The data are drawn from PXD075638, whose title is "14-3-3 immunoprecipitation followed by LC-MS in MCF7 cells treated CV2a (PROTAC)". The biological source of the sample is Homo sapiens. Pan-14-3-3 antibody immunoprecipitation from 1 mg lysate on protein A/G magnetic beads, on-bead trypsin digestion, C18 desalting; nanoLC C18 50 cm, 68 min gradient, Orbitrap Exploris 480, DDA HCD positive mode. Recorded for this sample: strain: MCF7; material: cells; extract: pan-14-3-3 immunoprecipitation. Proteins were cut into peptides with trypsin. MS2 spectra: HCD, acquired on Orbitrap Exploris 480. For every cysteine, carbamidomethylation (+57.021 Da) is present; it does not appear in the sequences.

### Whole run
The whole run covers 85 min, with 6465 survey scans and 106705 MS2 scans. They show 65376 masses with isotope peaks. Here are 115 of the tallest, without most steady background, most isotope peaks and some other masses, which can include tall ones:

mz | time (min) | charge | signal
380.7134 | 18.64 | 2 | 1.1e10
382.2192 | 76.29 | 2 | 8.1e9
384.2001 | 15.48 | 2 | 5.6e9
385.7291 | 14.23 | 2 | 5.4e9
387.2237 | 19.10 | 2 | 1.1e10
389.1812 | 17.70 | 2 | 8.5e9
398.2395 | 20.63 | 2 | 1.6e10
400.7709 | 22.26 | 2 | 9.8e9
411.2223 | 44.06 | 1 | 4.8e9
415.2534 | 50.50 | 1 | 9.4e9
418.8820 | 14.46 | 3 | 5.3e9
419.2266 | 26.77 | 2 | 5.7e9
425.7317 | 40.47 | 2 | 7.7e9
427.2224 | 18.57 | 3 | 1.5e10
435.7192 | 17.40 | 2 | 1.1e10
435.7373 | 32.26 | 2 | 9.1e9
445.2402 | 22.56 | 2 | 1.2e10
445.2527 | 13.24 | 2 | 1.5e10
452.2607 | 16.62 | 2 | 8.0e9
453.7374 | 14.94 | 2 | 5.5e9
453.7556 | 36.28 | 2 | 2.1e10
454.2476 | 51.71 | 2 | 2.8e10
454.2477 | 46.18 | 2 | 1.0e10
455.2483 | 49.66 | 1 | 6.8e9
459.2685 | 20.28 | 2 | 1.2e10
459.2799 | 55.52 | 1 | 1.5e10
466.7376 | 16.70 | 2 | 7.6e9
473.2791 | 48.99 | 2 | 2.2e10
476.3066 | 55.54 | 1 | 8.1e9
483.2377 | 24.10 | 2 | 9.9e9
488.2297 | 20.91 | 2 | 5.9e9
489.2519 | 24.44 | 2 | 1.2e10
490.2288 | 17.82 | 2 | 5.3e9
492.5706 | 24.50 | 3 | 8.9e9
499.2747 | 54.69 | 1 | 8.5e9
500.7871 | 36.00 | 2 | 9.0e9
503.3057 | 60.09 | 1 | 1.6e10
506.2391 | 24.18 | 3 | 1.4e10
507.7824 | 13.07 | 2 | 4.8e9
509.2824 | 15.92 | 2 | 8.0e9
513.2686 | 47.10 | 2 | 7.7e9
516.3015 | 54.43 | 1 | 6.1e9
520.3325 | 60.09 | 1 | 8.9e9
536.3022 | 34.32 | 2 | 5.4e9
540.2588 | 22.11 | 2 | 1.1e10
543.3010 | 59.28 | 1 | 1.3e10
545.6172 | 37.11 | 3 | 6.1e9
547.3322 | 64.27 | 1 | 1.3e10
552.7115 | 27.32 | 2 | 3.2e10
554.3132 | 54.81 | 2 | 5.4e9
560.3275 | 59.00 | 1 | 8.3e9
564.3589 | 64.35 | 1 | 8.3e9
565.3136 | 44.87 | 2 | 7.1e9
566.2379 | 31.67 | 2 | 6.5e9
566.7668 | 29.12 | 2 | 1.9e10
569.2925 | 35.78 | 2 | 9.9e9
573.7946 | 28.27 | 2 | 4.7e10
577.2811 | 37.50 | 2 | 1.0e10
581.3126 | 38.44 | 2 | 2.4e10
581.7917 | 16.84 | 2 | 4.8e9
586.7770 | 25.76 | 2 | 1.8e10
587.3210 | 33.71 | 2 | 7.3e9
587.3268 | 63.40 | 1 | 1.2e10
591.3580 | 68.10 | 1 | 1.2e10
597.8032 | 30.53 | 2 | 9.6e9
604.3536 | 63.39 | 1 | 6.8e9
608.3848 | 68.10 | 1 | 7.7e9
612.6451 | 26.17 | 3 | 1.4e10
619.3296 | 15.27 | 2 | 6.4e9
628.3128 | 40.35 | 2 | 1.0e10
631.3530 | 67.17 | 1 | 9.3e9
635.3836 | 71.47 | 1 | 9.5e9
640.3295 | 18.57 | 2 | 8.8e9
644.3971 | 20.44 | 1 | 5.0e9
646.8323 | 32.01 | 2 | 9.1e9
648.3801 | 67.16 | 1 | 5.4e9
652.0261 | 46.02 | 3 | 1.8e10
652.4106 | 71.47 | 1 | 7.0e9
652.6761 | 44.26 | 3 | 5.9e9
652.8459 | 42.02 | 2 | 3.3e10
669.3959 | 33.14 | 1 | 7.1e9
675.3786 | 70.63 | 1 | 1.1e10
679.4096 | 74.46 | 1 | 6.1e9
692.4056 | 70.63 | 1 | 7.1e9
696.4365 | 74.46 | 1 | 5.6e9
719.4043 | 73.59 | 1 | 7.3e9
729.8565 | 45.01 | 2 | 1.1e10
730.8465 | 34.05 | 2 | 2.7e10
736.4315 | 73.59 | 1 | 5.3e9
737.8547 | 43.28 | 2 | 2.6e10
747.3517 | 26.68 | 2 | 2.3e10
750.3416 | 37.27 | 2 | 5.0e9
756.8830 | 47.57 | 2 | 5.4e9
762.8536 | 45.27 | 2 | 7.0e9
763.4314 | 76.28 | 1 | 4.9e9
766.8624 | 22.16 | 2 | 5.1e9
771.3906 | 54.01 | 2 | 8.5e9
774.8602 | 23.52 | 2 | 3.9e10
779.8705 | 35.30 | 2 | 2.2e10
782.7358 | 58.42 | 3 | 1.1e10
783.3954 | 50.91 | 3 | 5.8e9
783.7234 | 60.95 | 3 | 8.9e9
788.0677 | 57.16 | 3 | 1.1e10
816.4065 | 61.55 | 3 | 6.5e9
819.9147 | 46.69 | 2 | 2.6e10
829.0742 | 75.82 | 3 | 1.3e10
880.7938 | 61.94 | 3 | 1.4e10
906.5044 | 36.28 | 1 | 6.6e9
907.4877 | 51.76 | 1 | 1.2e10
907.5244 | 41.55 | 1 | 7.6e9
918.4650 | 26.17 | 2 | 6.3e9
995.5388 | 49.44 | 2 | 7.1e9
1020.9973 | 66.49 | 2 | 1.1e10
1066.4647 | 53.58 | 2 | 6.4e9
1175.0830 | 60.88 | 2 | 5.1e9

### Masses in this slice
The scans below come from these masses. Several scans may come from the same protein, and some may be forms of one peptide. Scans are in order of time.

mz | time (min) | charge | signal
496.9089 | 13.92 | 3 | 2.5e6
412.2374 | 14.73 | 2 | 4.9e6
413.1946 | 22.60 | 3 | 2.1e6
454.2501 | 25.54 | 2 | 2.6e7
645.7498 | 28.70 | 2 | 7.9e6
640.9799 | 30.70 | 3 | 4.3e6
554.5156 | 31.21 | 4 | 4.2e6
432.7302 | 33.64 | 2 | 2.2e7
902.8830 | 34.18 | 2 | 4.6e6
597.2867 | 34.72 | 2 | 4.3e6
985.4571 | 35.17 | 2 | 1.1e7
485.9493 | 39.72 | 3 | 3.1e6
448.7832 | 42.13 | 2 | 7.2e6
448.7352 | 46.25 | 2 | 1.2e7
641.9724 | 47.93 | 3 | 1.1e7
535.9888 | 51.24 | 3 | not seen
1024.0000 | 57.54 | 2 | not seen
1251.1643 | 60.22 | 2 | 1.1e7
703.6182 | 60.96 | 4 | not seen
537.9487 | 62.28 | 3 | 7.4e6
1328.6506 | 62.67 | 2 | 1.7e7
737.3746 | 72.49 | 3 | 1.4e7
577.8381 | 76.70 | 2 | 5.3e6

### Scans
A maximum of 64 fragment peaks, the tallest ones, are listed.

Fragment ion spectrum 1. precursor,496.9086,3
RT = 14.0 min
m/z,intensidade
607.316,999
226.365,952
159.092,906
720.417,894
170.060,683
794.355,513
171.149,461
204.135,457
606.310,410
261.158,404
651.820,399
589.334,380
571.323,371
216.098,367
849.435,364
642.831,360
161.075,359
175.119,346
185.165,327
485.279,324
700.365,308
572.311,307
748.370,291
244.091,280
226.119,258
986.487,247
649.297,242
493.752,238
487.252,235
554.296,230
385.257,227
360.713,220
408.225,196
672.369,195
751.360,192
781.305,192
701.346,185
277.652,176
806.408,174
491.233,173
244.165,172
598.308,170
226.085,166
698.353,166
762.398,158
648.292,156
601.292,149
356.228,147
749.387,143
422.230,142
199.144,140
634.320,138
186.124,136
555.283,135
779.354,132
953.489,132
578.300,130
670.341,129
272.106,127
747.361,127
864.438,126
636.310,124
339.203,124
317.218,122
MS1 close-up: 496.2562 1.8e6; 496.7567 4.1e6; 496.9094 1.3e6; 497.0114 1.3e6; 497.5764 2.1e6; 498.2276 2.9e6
Fragment annotation: 204.135 y(2), 317.218 y(3), 762.398 y(7), 849.435 y(8), 986.487 y(9), 493.752 y(9)²⁺, 601.292 y(11)²⁺, 651.820 y(12)²⁺, 186.124 y(2)-H2O, 491.233 prec-NH3³⁺, 159.092 W immonium
Call: WTSQHSN[+0.9840]TQTLGK 65%; else WTSQHSNTQ[+0.9840]TLGK 20%

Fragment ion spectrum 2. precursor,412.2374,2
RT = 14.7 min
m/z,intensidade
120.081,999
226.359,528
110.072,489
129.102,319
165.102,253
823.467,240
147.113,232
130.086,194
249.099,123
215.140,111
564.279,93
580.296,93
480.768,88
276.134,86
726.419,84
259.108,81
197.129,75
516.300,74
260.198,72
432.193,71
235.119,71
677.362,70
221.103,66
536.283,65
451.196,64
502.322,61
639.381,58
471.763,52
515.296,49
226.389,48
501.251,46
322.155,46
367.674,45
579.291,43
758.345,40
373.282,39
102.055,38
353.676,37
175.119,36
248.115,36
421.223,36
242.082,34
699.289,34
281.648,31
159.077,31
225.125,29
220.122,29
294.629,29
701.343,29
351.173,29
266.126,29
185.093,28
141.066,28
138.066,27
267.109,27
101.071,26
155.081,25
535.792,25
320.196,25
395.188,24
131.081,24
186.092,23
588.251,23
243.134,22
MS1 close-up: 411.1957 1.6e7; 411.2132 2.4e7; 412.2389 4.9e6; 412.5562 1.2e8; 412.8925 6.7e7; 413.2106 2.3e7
Fragment annotation: 147.113 y(1), 260.198 y(2), 373.282 y(3), 502.322 y(4), 639.381 y(5), 320.196 y(5)²⁺, 726.419 y(6), 185.093 b(2), 322.155 b(3), 451.196 b(4), 564.279 b(5), 677.362 b(6), 129.102 y(1)-H2O, 130.086 y(1)-NH3, 536.283 a(5), 823.467 prec, 102.055 E immonium, 110.072 H immonium
Call: PSHELLK 99%

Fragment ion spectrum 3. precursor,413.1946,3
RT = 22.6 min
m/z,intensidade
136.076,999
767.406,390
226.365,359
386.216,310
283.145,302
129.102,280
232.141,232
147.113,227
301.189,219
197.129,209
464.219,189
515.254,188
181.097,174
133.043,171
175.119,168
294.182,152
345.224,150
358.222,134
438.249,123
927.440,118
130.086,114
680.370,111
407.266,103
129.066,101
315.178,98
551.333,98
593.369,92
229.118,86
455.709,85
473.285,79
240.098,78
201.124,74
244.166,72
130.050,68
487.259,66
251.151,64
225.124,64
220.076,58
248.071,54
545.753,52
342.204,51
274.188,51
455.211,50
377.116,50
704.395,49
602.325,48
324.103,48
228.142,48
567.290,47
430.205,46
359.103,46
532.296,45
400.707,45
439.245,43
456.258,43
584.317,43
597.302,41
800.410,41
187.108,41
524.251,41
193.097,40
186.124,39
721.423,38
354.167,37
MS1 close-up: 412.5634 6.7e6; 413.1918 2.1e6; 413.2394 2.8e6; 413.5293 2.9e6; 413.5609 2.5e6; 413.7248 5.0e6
Fragment annotation: 147.113 y(1), 244.166 y(2), 301.189 y(3), 438.249 y(4), 551.333 y(5), 680.370 y(6), 767.406 y(7), 927.440 y(8), 464.219 y(8)²⁺, 545.753 y(9)²⁺, 129.102 y(1)-H2O, 130.086 y(1)-NH3, 455.211 y(8)-H2O²⁺, 455.709 y(8)-NH3²⁺, 283.145 a(2), 220.076 internal CS-CO, 248.071 internal CS, 251.151 internal LH, 324.103 internal YC, 359.103 internal CSE-H2O, 377.116 internal CSE, 133.043 C(cam) immonium, 136.076 Y immonium
Call: FYCSELHGPK 99%
Likely co-fragmented peptide: RASAEQSVLFK [z=3] - 294.182 y(2), 315.178 b(3), 386.216 b(4), 407.266 y(3), 593.369 y(5), 721.423 y(6)

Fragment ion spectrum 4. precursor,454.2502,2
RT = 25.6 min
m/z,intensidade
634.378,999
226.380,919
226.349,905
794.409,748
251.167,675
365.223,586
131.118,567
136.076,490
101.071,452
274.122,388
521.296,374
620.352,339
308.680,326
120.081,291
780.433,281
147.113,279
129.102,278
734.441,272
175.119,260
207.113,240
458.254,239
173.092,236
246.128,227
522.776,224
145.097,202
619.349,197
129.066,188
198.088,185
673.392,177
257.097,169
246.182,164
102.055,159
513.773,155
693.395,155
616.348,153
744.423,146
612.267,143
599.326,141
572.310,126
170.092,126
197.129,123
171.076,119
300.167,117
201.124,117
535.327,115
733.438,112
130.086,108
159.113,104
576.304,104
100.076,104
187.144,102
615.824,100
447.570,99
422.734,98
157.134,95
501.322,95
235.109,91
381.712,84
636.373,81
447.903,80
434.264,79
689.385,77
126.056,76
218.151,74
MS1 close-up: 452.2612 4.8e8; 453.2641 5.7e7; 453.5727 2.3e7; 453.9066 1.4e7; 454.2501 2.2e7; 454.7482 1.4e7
Fragment annotation: 147.113 y(1), 246.182 y(2), 434.264 y(4), 521.296 y(5), 634.378 y(6), 794.409 y(7), 274.122 b(2), 129.102 y(1)-H2O, 130.086 y(1)-NH3, 246.128 a(2)
Call: LCLSSTVK 99%

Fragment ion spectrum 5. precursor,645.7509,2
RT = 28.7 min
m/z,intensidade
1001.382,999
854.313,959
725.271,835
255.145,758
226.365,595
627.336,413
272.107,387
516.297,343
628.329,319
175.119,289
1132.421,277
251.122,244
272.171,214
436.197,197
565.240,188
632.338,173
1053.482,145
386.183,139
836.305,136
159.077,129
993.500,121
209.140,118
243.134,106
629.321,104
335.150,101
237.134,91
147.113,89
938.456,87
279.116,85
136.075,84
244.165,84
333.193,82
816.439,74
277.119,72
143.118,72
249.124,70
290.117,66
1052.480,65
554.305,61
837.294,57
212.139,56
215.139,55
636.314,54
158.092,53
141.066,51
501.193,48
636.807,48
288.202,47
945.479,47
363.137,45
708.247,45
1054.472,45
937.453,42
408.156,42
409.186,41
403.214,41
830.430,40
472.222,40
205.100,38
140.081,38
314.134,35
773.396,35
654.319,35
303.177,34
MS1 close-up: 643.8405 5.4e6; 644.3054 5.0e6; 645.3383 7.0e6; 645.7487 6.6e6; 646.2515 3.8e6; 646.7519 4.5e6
Fragment annotation: 175.119 y(1), 335.150 y(2), 436.197 y(3), 565.240 y(4), 725.271 y(5), 363.137 y(5)²⁺, 854.313 y(6), 1001.382 y(7), 501.193 y(7)²⁺, 1132.421 y(8), 159.077 b(2), 290.117 b(3), 158.092 y(1)-NH3, 836.305 y(6)-H2O, 141.066 b(2)-H2O, 272.107 b(3)-H2O, 708.247 b(6)-H2O, 837.294 b(7)-H2O, 249.124 internal FE-CO, 251.122 internal MF-CO, 277.119 internal FE, 279.116 internal MF, 408.156 internal MFE
Call: GTMFECETCR 99%

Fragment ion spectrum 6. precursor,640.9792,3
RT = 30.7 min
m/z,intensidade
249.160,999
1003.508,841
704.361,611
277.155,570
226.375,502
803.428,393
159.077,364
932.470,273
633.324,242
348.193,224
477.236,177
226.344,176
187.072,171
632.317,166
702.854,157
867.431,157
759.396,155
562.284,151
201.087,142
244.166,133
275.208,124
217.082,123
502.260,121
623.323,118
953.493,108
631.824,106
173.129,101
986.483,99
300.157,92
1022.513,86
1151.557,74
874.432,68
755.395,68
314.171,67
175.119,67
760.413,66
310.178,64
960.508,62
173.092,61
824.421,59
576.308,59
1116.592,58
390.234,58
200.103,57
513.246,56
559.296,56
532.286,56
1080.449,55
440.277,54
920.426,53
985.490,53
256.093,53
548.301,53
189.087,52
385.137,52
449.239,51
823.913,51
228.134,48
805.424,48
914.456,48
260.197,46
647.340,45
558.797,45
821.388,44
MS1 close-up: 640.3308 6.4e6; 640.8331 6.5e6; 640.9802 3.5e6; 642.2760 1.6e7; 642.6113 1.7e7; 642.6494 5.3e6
Fragment annotation: 260.197 y(2), 702.854 y(12)²⁺, 759.396 y(13)²⁺, 823.913 y(14)²⁺, 867.431 y(15)²⁺, 187.072 b(2), 256.093 b(3)-H2O, 385.137 b(4)-H2O, 159.077 a(2), 824.421 y(14)²⁺ iso1
Call: DASEINSEQDKENSLIK at M+1 90%

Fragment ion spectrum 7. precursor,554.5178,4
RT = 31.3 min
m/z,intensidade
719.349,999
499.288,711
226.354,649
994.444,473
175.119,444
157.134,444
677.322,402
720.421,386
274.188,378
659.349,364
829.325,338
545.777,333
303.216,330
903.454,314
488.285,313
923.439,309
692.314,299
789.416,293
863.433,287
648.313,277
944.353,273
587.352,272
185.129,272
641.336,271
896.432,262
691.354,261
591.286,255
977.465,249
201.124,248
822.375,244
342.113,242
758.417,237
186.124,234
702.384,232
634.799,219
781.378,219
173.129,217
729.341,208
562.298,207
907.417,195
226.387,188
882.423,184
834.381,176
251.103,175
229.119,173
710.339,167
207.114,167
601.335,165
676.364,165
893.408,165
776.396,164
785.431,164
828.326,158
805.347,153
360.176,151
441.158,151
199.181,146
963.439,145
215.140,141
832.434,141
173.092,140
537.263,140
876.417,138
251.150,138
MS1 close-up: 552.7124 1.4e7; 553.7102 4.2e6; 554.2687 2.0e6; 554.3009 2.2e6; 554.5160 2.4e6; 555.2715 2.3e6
Fragment annotation: 175.119 y(1), 303.216 y(2), 562.298 y(5), 677.322 y(6), 776.396 y(7), 863.433 y(8), 977.465 y(9), 634.799 y(12)²⁺, 692.314 y(13)²⁺, 591.286 b(5), 648.313 b(6), 719.349 b(7), 360.176 b(7)²⁺, 832.434 b(8), 537.263 b(11)-H2O²⁺, 691.354 a(7)
Call: SSRPYGALDSGFNSVDSGDKR 99%

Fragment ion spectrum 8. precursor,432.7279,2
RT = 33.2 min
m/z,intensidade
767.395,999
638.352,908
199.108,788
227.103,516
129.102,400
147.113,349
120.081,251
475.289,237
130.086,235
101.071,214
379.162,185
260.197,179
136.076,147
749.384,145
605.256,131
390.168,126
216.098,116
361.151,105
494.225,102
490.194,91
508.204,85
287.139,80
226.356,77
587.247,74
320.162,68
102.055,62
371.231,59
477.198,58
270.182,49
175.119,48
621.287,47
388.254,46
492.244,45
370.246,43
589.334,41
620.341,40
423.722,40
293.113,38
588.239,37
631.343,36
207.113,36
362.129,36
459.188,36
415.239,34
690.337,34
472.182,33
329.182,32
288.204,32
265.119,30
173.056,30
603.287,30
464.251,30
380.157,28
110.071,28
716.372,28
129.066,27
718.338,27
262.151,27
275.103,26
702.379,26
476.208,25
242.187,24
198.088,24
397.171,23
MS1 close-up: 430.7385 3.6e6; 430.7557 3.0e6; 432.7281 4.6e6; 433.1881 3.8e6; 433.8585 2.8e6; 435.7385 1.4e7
Fragment annotation: 147.113 y(1), 260.197 y(2), 388.254 y(3), 475.289 y(4), 638.352 y(5), 767.395 y(6), 227.103 b(2), 390.168 b(3), 477.198 b(4), 605.256 b(5), 718.338 b(6), 129.102 y(1)-H2O, 130.086 y(1)-NH3, 242.187 y(2)-H2O, 370.246 y(3)-H2O, 371.231 y(3)-NH3, 620.341 y(5)-H2O, 749.384 y(6)-H2O, 459.188 b(4)-H2O, 587.247 b(5)-H2O, 199.108 a(2), 423.722 prec-H2O²⁺, 198.088 internal SQ-H2O, 216.098 internal SQ, 265.119 internal EY-CO, 275.103 internal EY-H2O, 293.113 internal EY, 329.182 internal SQI, 361.151 internal YSQ-H2O, 379.162 internal YSQ, 492.244 internal YSQI, 508.204 internal EYSQ, 101.071 Q immonium, 102.055 E immonium, 136.076 Y immonium
Call: PEYSQIK 99%

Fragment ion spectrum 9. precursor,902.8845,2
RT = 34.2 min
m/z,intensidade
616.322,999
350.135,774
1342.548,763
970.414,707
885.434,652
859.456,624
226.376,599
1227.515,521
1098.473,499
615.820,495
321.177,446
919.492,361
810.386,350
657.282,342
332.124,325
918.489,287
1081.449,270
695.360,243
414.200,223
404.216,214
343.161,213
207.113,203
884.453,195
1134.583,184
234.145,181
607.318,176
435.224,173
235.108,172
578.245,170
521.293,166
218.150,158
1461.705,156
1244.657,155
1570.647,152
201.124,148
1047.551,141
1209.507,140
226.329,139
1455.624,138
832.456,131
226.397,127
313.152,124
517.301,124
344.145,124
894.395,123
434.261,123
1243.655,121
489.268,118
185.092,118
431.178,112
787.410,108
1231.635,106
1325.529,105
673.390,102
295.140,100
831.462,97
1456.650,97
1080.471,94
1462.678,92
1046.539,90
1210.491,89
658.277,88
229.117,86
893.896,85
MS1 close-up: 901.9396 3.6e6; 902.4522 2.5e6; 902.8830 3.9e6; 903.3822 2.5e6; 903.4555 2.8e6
Fragment annotation: 234.145 y(2), 321.177 y(3), 434.261 y(4), 521.293 y(5), 695.360 y(7), 810.386 y(8), 970.414 y(9), 1098.473 y(10), 1227.515 y(11), 1342.548 y(12), 1455.624 y(13), 1570.647 y(14), 235.108 b(2), 350.135 b(3), 578.245 b(5), 1080.471 y(10)-H2O, 1081.449 y(10)-NH3, 1209.507 y(11)-H2O, 1210.491 y(11)-NH3, 332.124 b(3)-H2O, 207.113 a(2), 201.124 internal SL, 229.117 internal DL, 344.145 internal DLD, 431.178 internal SDLD
Call: FSDLDEQCDSSSLSSK 99%

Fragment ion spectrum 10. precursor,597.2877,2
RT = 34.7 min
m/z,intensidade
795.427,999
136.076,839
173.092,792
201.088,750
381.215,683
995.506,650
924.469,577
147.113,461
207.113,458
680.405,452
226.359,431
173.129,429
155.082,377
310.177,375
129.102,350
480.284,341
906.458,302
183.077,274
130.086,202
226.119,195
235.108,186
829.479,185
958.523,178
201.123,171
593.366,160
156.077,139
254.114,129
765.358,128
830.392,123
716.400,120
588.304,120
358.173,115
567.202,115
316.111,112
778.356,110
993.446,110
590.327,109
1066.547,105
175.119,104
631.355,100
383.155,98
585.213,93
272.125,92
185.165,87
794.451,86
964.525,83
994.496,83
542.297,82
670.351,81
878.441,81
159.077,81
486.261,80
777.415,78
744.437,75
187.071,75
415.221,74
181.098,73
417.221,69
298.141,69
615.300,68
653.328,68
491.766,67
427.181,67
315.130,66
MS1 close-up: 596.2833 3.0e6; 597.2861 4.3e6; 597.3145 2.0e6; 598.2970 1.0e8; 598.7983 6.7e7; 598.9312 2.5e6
Fragment annotation: 156.077 y(1), 358.173 y(3), 542.297 y(5), 670.351 y(6), 830.392 y(7), 993.446 y(8), 201.123 b(2), 653.328 y(6)-NH3, 173.129 a(2), 136.076 Y immonium
Call: SLYCQAITTH 85%

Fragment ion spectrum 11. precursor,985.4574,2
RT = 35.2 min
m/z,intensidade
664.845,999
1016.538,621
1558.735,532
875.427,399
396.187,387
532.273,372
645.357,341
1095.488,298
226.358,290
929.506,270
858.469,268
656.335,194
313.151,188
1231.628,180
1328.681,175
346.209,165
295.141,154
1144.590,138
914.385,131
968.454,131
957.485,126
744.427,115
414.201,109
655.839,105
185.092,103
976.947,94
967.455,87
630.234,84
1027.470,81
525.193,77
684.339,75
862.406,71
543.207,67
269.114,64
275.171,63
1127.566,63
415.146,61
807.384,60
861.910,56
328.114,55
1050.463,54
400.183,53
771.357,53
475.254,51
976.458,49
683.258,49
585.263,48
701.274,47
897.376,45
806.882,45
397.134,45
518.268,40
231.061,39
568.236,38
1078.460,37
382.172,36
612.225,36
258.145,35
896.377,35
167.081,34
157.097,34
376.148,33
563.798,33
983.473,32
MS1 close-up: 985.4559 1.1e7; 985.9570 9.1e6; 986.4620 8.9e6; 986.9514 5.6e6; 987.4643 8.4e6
Fragment annotation: 1095.488 y(10), 806.882 y(14)²⁺, 875.427 b(7), 1078.460 y(10)-NH3, 976.458 prec-H2O²⁺, 976.947 prec-NH3²⁺, 807.384 y(14)²⁺ iso1
Call: LEDFRVDPPMGEEGNHK 60%

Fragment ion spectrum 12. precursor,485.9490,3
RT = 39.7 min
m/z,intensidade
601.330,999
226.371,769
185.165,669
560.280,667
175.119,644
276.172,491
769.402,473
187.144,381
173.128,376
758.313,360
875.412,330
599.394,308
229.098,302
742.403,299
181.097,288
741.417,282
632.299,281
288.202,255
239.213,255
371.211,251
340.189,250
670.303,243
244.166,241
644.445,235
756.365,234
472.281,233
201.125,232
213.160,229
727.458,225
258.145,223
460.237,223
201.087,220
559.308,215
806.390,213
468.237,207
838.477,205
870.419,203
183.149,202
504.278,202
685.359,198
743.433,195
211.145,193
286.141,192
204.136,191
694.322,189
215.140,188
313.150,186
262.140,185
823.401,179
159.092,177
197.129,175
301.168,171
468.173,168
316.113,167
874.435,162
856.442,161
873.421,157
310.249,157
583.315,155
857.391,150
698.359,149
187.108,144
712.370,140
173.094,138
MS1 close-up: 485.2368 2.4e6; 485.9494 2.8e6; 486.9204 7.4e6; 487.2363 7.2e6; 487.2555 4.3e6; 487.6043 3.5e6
Fragment annotation: 175.119 y(1), 288.202 y(2), 504.278 y(4), 601.330 y(5), 301.168 y(5)²⁺, 559.308 y(9)²⁺, 599.394 b(5), 727.458 b(6), 583.315 y(5)-H2O, 712.370 y(6)-NH3, 838.477 b(7)-NH3, 313.150 internal QPS
Call: KPLFLQQPSELR 99%

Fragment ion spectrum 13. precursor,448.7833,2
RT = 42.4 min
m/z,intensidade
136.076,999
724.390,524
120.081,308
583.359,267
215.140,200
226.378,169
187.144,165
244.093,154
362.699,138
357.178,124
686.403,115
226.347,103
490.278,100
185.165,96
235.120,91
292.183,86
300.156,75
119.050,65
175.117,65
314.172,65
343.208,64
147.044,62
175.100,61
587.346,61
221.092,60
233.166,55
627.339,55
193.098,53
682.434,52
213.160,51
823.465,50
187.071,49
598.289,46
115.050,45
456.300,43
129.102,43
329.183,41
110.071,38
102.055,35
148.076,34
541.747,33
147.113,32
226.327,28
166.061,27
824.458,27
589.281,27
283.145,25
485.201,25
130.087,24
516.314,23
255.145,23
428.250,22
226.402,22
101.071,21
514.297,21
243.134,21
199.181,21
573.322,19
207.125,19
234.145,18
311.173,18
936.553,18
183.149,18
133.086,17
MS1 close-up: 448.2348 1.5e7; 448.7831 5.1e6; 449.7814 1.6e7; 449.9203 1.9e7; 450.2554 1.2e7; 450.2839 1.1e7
Fragment annotation: 175.117 y(1), 583.359 y(5), 292.183 y(5)²⁺, 682.434 y(6), 215.140 b(2), 255.145 y(2)-NH3, 187.144 a(2)
Call: TLVPTIPR 90%
Likely co-fragmented peptide: YGGELVPHFPAR [z=3] - 221.092 b(2), 343.208 y(3), 490.278 y(4), 627.339 y(5), 724.390 y(6), 823.465 y(7)

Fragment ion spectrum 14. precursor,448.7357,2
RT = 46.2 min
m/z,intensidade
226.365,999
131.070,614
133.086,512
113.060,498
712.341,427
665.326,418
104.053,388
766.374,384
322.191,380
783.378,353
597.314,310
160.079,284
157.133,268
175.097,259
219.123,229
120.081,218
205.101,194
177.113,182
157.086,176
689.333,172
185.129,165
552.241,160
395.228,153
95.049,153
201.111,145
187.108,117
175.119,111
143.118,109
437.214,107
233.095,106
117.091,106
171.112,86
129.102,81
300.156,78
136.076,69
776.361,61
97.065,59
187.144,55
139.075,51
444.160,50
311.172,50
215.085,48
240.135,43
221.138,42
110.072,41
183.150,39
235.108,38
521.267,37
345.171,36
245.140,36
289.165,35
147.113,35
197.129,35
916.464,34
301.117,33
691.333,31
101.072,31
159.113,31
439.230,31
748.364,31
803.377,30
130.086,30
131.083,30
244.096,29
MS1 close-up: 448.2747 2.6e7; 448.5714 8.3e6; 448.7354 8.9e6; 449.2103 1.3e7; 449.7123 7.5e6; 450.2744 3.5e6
Fragment annotation: 175.119 y(1), 597.314 y(5), 712.341 y(6), 783.378 y(7), 185.129 b(2), 300.156 b(3), 157.133 a(2), 120.081 F immonium
Call: IADFGFAR 95%

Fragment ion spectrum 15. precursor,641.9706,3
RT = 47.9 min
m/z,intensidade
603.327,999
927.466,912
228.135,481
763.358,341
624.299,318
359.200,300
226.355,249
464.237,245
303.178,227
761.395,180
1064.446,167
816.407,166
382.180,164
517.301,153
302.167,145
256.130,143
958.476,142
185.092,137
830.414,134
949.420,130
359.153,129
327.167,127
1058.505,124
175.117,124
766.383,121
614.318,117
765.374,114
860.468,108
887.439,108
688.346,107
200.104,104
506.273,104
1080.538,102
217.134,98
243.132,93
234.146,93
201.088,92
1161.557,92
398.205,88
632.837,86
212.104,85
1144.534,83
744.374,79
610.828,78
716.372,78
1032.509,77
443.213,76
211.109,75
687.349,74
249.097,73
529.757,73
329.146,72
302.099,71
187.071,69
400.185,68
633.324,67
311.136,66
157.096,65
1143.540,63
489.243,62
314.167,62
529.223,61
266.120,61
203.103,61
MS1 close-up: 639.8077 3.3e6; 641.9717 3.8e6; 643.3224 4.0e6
Fragment annotation: 175.117 y(1), 359.200 y(3), 506.273 y(4), 603.327 y(5), 302.167 y(5)²⁺, 763.358 y(6), 382.180 y(6)²⁺, 949.420 y(8), 1064.446 y(9), 266.120 b(2), 761.395 b(7), 860.468 b(8), 1032.509 b(10), 1161.557 b(11), 489.243 y(4)-NH3, 249.097 b(2)-NH3, 687.349 b(6)-NH3, 744.374 b(7)-NH3, 958.476 b(9)-NH3, 1143.540 b(11)-H2O, 1144.534 b(11)-NH3, 302.099 internal DGE, 329.146 internal GVDG
Call: QHPLLDGVDGECPFPSR 99%

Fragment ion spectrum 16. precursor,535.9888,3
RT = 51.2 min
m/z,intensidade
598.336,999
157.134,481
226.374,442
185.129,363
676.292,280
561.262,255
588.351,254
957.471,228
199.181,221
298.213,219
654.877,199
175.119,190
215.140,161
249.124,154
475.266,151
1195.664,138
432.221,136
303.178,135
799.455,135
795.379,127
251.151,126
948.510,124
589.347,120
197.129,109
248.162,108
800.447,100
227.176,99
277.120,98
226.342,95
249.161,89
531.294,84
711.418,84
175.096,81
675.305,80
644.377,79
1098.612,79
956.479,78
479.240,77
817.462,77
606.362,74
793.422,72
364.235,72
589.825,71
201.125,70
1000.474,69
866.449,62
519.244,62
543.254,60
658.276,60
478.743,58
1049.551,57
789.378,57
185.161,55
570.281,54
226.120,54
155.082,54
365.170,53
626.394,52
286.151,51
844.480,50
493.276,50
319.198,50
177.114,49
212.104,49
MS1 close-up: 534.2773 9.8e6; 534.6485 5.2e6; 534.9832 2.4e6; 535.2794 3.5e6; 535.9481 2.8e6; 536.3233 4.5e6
Fragment annotation: 248.162 y(2), 319.198 y(3), 626.394 y(6), 1098.612 y(10), 1195.664 y(11), 598.336 y(11)²⁺, 654.877 y(12)²⁺, 711.418 y(13)²⁺, 185.129 b(2), 298.213 b(3), 589.825 y(11)-NH3²⁺, 157.134 a(2), 570.281 internal PGQMR
Call: ALLLPGQMRPPLATK 99%

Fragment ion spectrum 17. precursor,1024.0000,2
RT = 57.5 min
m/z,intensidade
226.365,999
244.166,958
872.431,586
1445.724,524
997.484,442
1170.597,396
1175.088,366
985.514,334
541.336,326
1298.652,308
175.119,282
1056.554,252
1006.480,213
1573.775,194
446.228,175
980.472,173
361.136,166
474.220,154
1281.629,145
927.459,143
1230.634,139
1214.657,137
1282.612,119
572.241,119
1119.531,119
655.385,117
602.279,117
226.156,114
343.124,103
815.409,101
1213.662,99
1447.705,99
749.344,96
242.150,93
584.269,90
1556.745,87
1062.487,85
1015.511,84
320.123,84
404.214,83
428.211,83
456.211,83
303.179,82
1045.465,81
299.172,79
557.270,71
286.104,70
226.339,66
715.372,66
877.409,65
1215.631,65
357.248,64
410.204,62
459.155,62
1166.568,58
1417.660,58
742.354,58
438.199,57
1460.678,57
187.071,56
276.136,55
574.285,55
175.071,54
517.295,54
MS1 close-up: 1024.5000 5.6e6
Fragment annotation: 244.166 y(2), 357.248 y(3), 541.336 y(5), 815.409 y(7), 872.431 y(8), 985.514 y(9), 1056.554 y(10), 1170.597 y(11), 1298.652 y(12), 1445.724 y(13), 1573.775 y(14), 175.071 b(2), 361.136 b(4), 474.220 b(5), 602.279 b(6), 749.344 b(7), 877.409 b(8), 1062.487 b(10), 226.156 y(2)-H2O, 1281.629 y(12)-NH3, 1556.745 y(14)-NH3, 286.104 b(3)-H2O, 343.124 b(4)-H2O, 456.211 b(5)-H2O, 584.269 b(6)-H2O, 1045.465 b(10)-NH3, 446.228 a(5), 574.285 a(6), 187.071 internal EG, 242.150 internal LQ, 276.136 internal QF, 299.172 internal GLQ
Call: SSEGLQFQNALGCNPSLPK 99%

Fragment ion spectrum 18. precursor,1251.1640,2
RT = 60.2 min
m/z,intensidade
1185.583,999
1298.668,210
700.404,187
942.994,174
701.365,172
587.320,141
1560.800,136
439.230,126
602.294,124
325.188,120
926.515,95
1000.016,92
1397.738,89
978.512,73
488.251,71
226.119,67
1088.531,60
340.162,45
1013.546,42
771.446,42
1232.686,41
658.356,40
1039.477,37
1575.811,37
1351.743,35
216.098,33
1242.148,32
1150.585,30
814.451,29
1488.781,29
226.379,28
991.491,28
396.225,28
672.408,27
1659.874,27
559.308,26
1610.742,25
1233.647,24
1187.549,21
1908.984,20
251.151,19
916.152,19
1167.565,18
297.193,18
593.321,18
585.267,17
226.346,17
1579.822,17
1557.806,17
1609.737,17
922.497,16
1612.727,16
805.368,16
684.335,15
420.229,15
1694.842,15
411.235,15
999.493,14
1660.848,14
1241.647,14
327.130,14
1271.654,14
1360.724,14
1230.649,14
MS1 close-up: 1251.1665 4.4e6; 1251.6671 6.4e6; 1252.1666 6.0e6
Fragment annotation: 420.229 y(3), 926.515 y(8), 1013.546 y(9), 1351.743 y(12), 1579.822 y(14), 1694.842 y(15), 1908.984 y(17), 251.151 b(2), 922.497 b(8), 1150.585 b(10), 1360.724 b(12), 1488.781 b(13), 1575.811 b(14), 1557.806 b(14)-H2O, 1242.148 prec-H2O²⁺
Call: HLQTITLDNNPLQSPPAQICIK 90%

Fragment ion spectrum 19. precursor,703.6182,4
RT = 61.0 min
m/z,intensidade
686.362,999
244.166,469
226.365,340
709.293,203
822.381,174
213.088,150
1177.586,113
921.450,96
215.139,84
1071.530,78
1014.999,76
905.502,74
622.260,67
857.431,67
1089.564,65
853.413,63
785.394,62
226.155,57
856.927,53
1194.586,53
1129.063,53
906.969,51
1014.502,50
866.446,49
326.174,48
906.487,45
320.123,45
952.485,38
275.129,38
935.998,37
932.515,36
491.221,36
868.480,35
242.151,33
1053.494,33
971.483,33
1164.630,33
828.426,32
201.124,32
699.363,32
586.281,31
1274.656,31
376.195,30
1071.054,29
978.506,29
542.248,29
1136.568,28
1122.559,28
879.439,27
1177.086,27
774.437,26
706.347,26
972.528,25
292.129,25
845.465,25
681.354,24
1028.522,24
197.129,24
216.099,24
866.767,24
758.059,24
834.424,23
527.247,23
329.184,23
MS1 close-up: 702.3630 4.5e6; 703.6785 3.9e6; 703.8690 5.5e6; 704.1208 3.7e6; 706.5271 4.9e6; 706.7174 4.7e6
Fragment annotation: -
Call: unknown

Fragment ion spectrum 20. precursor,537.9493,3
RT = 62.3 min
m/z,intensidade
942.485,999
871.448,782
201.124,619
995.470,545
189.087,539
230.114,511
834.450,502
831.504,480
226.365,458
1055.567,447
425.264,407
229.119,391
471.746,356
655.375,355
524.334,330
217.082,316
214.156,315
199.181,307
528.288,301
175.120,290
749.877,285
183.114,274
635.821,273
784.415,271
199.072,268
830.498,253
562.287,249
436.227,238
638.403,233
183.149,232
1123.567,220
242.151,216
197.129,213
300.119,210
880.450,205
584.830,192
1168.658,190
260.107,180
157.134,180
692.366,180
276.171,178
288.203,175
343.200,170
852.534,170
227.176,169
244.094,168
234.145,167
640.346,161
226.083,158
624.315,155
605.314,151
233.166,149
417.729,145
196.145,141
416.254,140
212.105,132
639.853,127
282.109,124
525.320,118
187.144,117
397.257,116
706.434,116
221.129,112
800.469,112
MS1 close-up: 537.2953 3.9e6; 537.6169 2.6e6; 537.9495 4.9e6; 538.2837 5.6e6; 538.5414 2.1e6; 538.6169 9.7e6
Fragment annotation: 605.314 y(5), 880.450 y(7), 995.470 y(8), 1123.567 y(9), 562.287 y(9)²⁺, 635.821 y(10)²⁺, 692.366 y(11)²⁺, 749.877 y(12)²⁺, 229.119 b(2), 201.124 a(2)
Call: LDIFKDFQEETVK 99%

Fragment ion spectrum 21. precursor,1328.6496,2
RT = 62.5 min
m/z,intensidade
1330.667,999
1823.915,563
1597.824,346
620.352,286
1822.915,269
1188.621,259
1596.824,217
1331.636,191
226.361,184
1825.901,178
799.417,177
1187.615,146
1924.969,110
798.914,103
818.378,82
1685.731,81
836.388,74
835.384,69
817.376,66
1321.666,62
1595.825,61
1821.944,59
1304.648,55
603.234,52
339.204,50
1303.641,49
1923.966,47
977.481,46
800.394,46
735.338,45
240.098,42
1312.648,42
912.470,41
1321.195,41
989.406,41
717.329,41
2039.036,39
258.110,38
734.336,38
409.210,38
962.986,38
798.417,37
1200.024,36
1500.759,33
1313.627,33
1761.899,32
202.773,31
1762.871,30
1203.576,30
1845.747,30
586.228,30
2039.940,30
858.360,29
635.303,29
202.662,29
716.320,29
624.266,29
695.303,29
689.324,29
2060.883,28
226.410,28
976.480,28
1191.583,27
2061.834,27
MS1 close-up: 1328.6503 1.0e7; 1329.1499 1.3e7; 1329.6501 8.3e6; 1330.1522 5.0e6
Fragment annotation: 620.352 y(6), 1187.615 y(11), 1595.825 y(15), 798.417 y(15)²⁺, 1821.944 y(17), 258.110 b(2), 734.336 b(6), 835.384 b(7), 1191.583 y(22)-NH3²⁺, 240.098 b(2)-H2O, 603.234 b(5)-H2O, 716.320 b(6)-H2O, 817.376 b(7)-H2O, 836.388 b(7) iso1
Call: EQFDTLTPEPPVDPNQEVPPGPPR 90%

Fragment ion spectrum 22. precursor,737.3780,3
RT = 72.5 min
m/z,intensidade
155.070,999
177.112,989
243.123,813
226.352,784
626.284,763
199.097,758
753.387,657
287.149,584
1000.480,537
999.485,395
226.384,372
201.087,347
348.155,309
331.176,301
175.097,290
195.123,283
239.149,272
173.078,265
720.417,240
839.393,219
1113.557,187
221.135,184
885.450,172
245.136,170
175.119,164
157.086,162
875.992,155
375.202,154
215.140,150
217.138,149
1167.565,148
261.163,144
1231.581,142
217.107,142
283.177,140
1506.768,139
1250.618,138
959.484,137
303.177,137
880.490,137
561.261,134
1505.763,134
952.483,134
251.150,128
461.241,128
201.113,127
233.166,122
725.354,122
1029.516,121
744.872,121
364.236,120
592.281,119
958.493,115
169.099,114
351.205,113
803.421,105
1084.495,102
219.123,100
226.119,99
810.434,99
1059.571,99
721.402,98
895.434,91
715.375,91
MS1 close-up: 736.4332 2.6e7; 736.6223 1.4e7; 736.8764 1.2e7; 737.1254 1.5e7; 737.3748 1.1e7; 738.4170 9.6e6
Fragment annotation: 175.119 y(1), 626.284 y(5), 725.354 y(6), 839.393 y(7), 952.483 y(8), 1167.565 y(10), 1505.763 y(14), 753.387 y(14)²⁺, 201.087 b(2), 348.155 b(3), 461.241 b(4), 592.281 b(5), 744.872 y(14)-NH3²⁺, 226.119 internal PAG, 1506.768 y(14) iso1
Call: AEFLMIPAGLNTLNVPGCHR 99%

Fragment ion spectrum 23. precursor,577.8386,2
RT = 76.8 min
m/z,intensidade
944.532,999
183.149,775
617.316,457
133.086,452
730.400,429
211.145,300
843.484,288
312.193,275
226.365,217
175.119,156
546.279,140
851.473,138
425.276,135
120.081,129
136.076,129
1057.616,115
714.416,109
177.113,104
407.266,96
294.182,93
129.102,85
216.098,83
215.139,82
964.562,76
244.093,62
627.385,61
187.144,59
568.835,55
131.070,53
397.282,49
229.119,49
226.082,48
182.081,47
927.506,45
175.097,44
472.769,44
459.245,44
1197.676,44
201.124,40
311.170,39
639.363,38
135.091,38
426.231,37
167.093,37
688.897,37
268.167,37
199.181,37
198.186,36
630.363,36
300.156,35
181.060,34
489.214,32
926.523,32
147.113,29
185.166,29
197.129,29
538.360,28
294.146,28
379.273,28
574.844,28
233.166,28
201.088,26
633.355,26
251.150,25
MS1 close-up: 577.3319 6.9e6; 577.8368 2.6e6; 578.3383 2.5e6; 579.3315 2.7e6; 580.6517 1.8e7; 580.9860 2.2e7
Fragment annotation: 175.119 y(1), 459.245 y(3), 546.279 y(4), 617.316 y(5), 730.400 y(6), 944.532 y(8), 472.769 y(8)²⁺, 1057.616 y(9), 211.145 b(2), 312.193 b(3), 425.276 b(4), 538.360 b(5), 300.156 y(5)-H2O²⁺, 926.523 y(8)-H2O, 927.506 y(8)-NH3, 294.182 b(3)-H2O, 407.266 b(4)-H2O, 183.149 a(2), 397.282 a(4), 568.835 prec-H2O²⁺, 187.144 internal IT-CO, 197.129 internal IT-H2O, 215.139 internal IT, 120.081 F immonium
Call: PITLIASFHR 99%

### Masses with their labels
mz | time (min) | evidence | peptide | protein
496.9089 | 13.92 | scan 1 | WTSQHSN[+0.9840]TQTLGK (site uncertain) | LARP1
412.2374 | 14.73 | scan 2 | PSHELLK | LARP1 (or a close relative)
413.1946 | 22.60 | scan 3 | FYCSELHGPK | HIVEP1
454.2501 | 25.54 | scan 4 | LCLSSTVK | ULK1
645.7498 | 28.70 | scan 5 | GTMFECETCR | HIVEP1
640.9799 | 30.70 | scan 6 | DASEINSEQDKENSLIK at M+1 | HIVEP1
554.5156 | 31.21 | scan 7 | SSRPYGALDSGFNSVDSGDKR | LRCH3
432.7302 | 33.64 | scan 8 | PEYSQIK | LARP1
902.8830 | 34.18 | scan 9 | FSDLDEQCDSSSLSSK | HIVEP1
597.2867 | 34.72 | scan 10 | SLYCQAITTH | HIVEP1
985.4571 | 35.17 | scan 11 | LEDFRVDPPMGEEGNHK (uncertain) | LARP1, if the peptide is right
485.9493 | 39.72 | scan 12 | KPLFLQQPSELR | HIVEP1
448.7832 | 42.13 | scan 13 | TLVPTIPR | ULK1
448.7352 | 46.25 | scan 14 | IADFGFAR | ULK1 (or a close relative)
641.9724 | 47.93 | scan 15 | QHPLLDGVDGECPFPSR | LRCH3
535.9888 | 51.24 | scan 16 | ALLLPGQMRPPLATK | HIVEP1
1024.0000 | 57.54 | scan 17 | SSEGLQFQNALGCNPSLPK | HIVEP1
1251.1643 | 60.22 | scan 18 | HLQTITLDNNPLQSPPAQICIK | LRCH3
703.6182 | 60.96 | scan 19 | unassigned | -
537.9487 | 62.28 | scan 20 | LDIFKDFQEETVK | LARP1
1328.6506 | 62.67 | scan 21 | EQFDTLTPEPPVDPNQEVPPGPPR | LARP1
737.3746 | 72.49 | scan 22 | AEFLMIPAGLNTLNVPGCHR | HIVEP1
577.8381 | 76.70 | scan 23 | PITLIASFHR | LARP1

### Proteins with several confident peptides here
- Scans 1, 2, 8, 20, 21 and 23: 6 peptides of La-related protein 1 (LARP1, Q6PKG0). These scans cover residues 437-446, 697-703, 718-741, 875-881, 968-980 and 1084-1096 of its 1096 residues. 1 of the peptides could also come from a close relative. Scan 11 may belong here too.
- Scans 3, 5, 6, 9, 10, 12, 16, 17 and 22: 9 peptides of Zinc finger protein 40 (HIVEP1, P15822). These scans cover residues 133-144, 156-171, 728-742, 956-965, 980-989, 1054-1072, 1342-1361, 1998-2007 and 2042-2058 of its 2718 residues.
- Scans 4, 13 and 14: 3 peptides of Serine/threonine-protein kinase ULK1 (ULK1, O75385). These scans cover residues 163-170, 238-245 and 926-933 of its 1050 residues. 1 of the peptides could also come from a close relative.
- Scans 7, 15 and 18: 3 peptides of DISP complex protein LRCH3 (LRCH3, Q96II8). These scans cover residues 242-263, 302-322 and 520-536 of its 777 residues.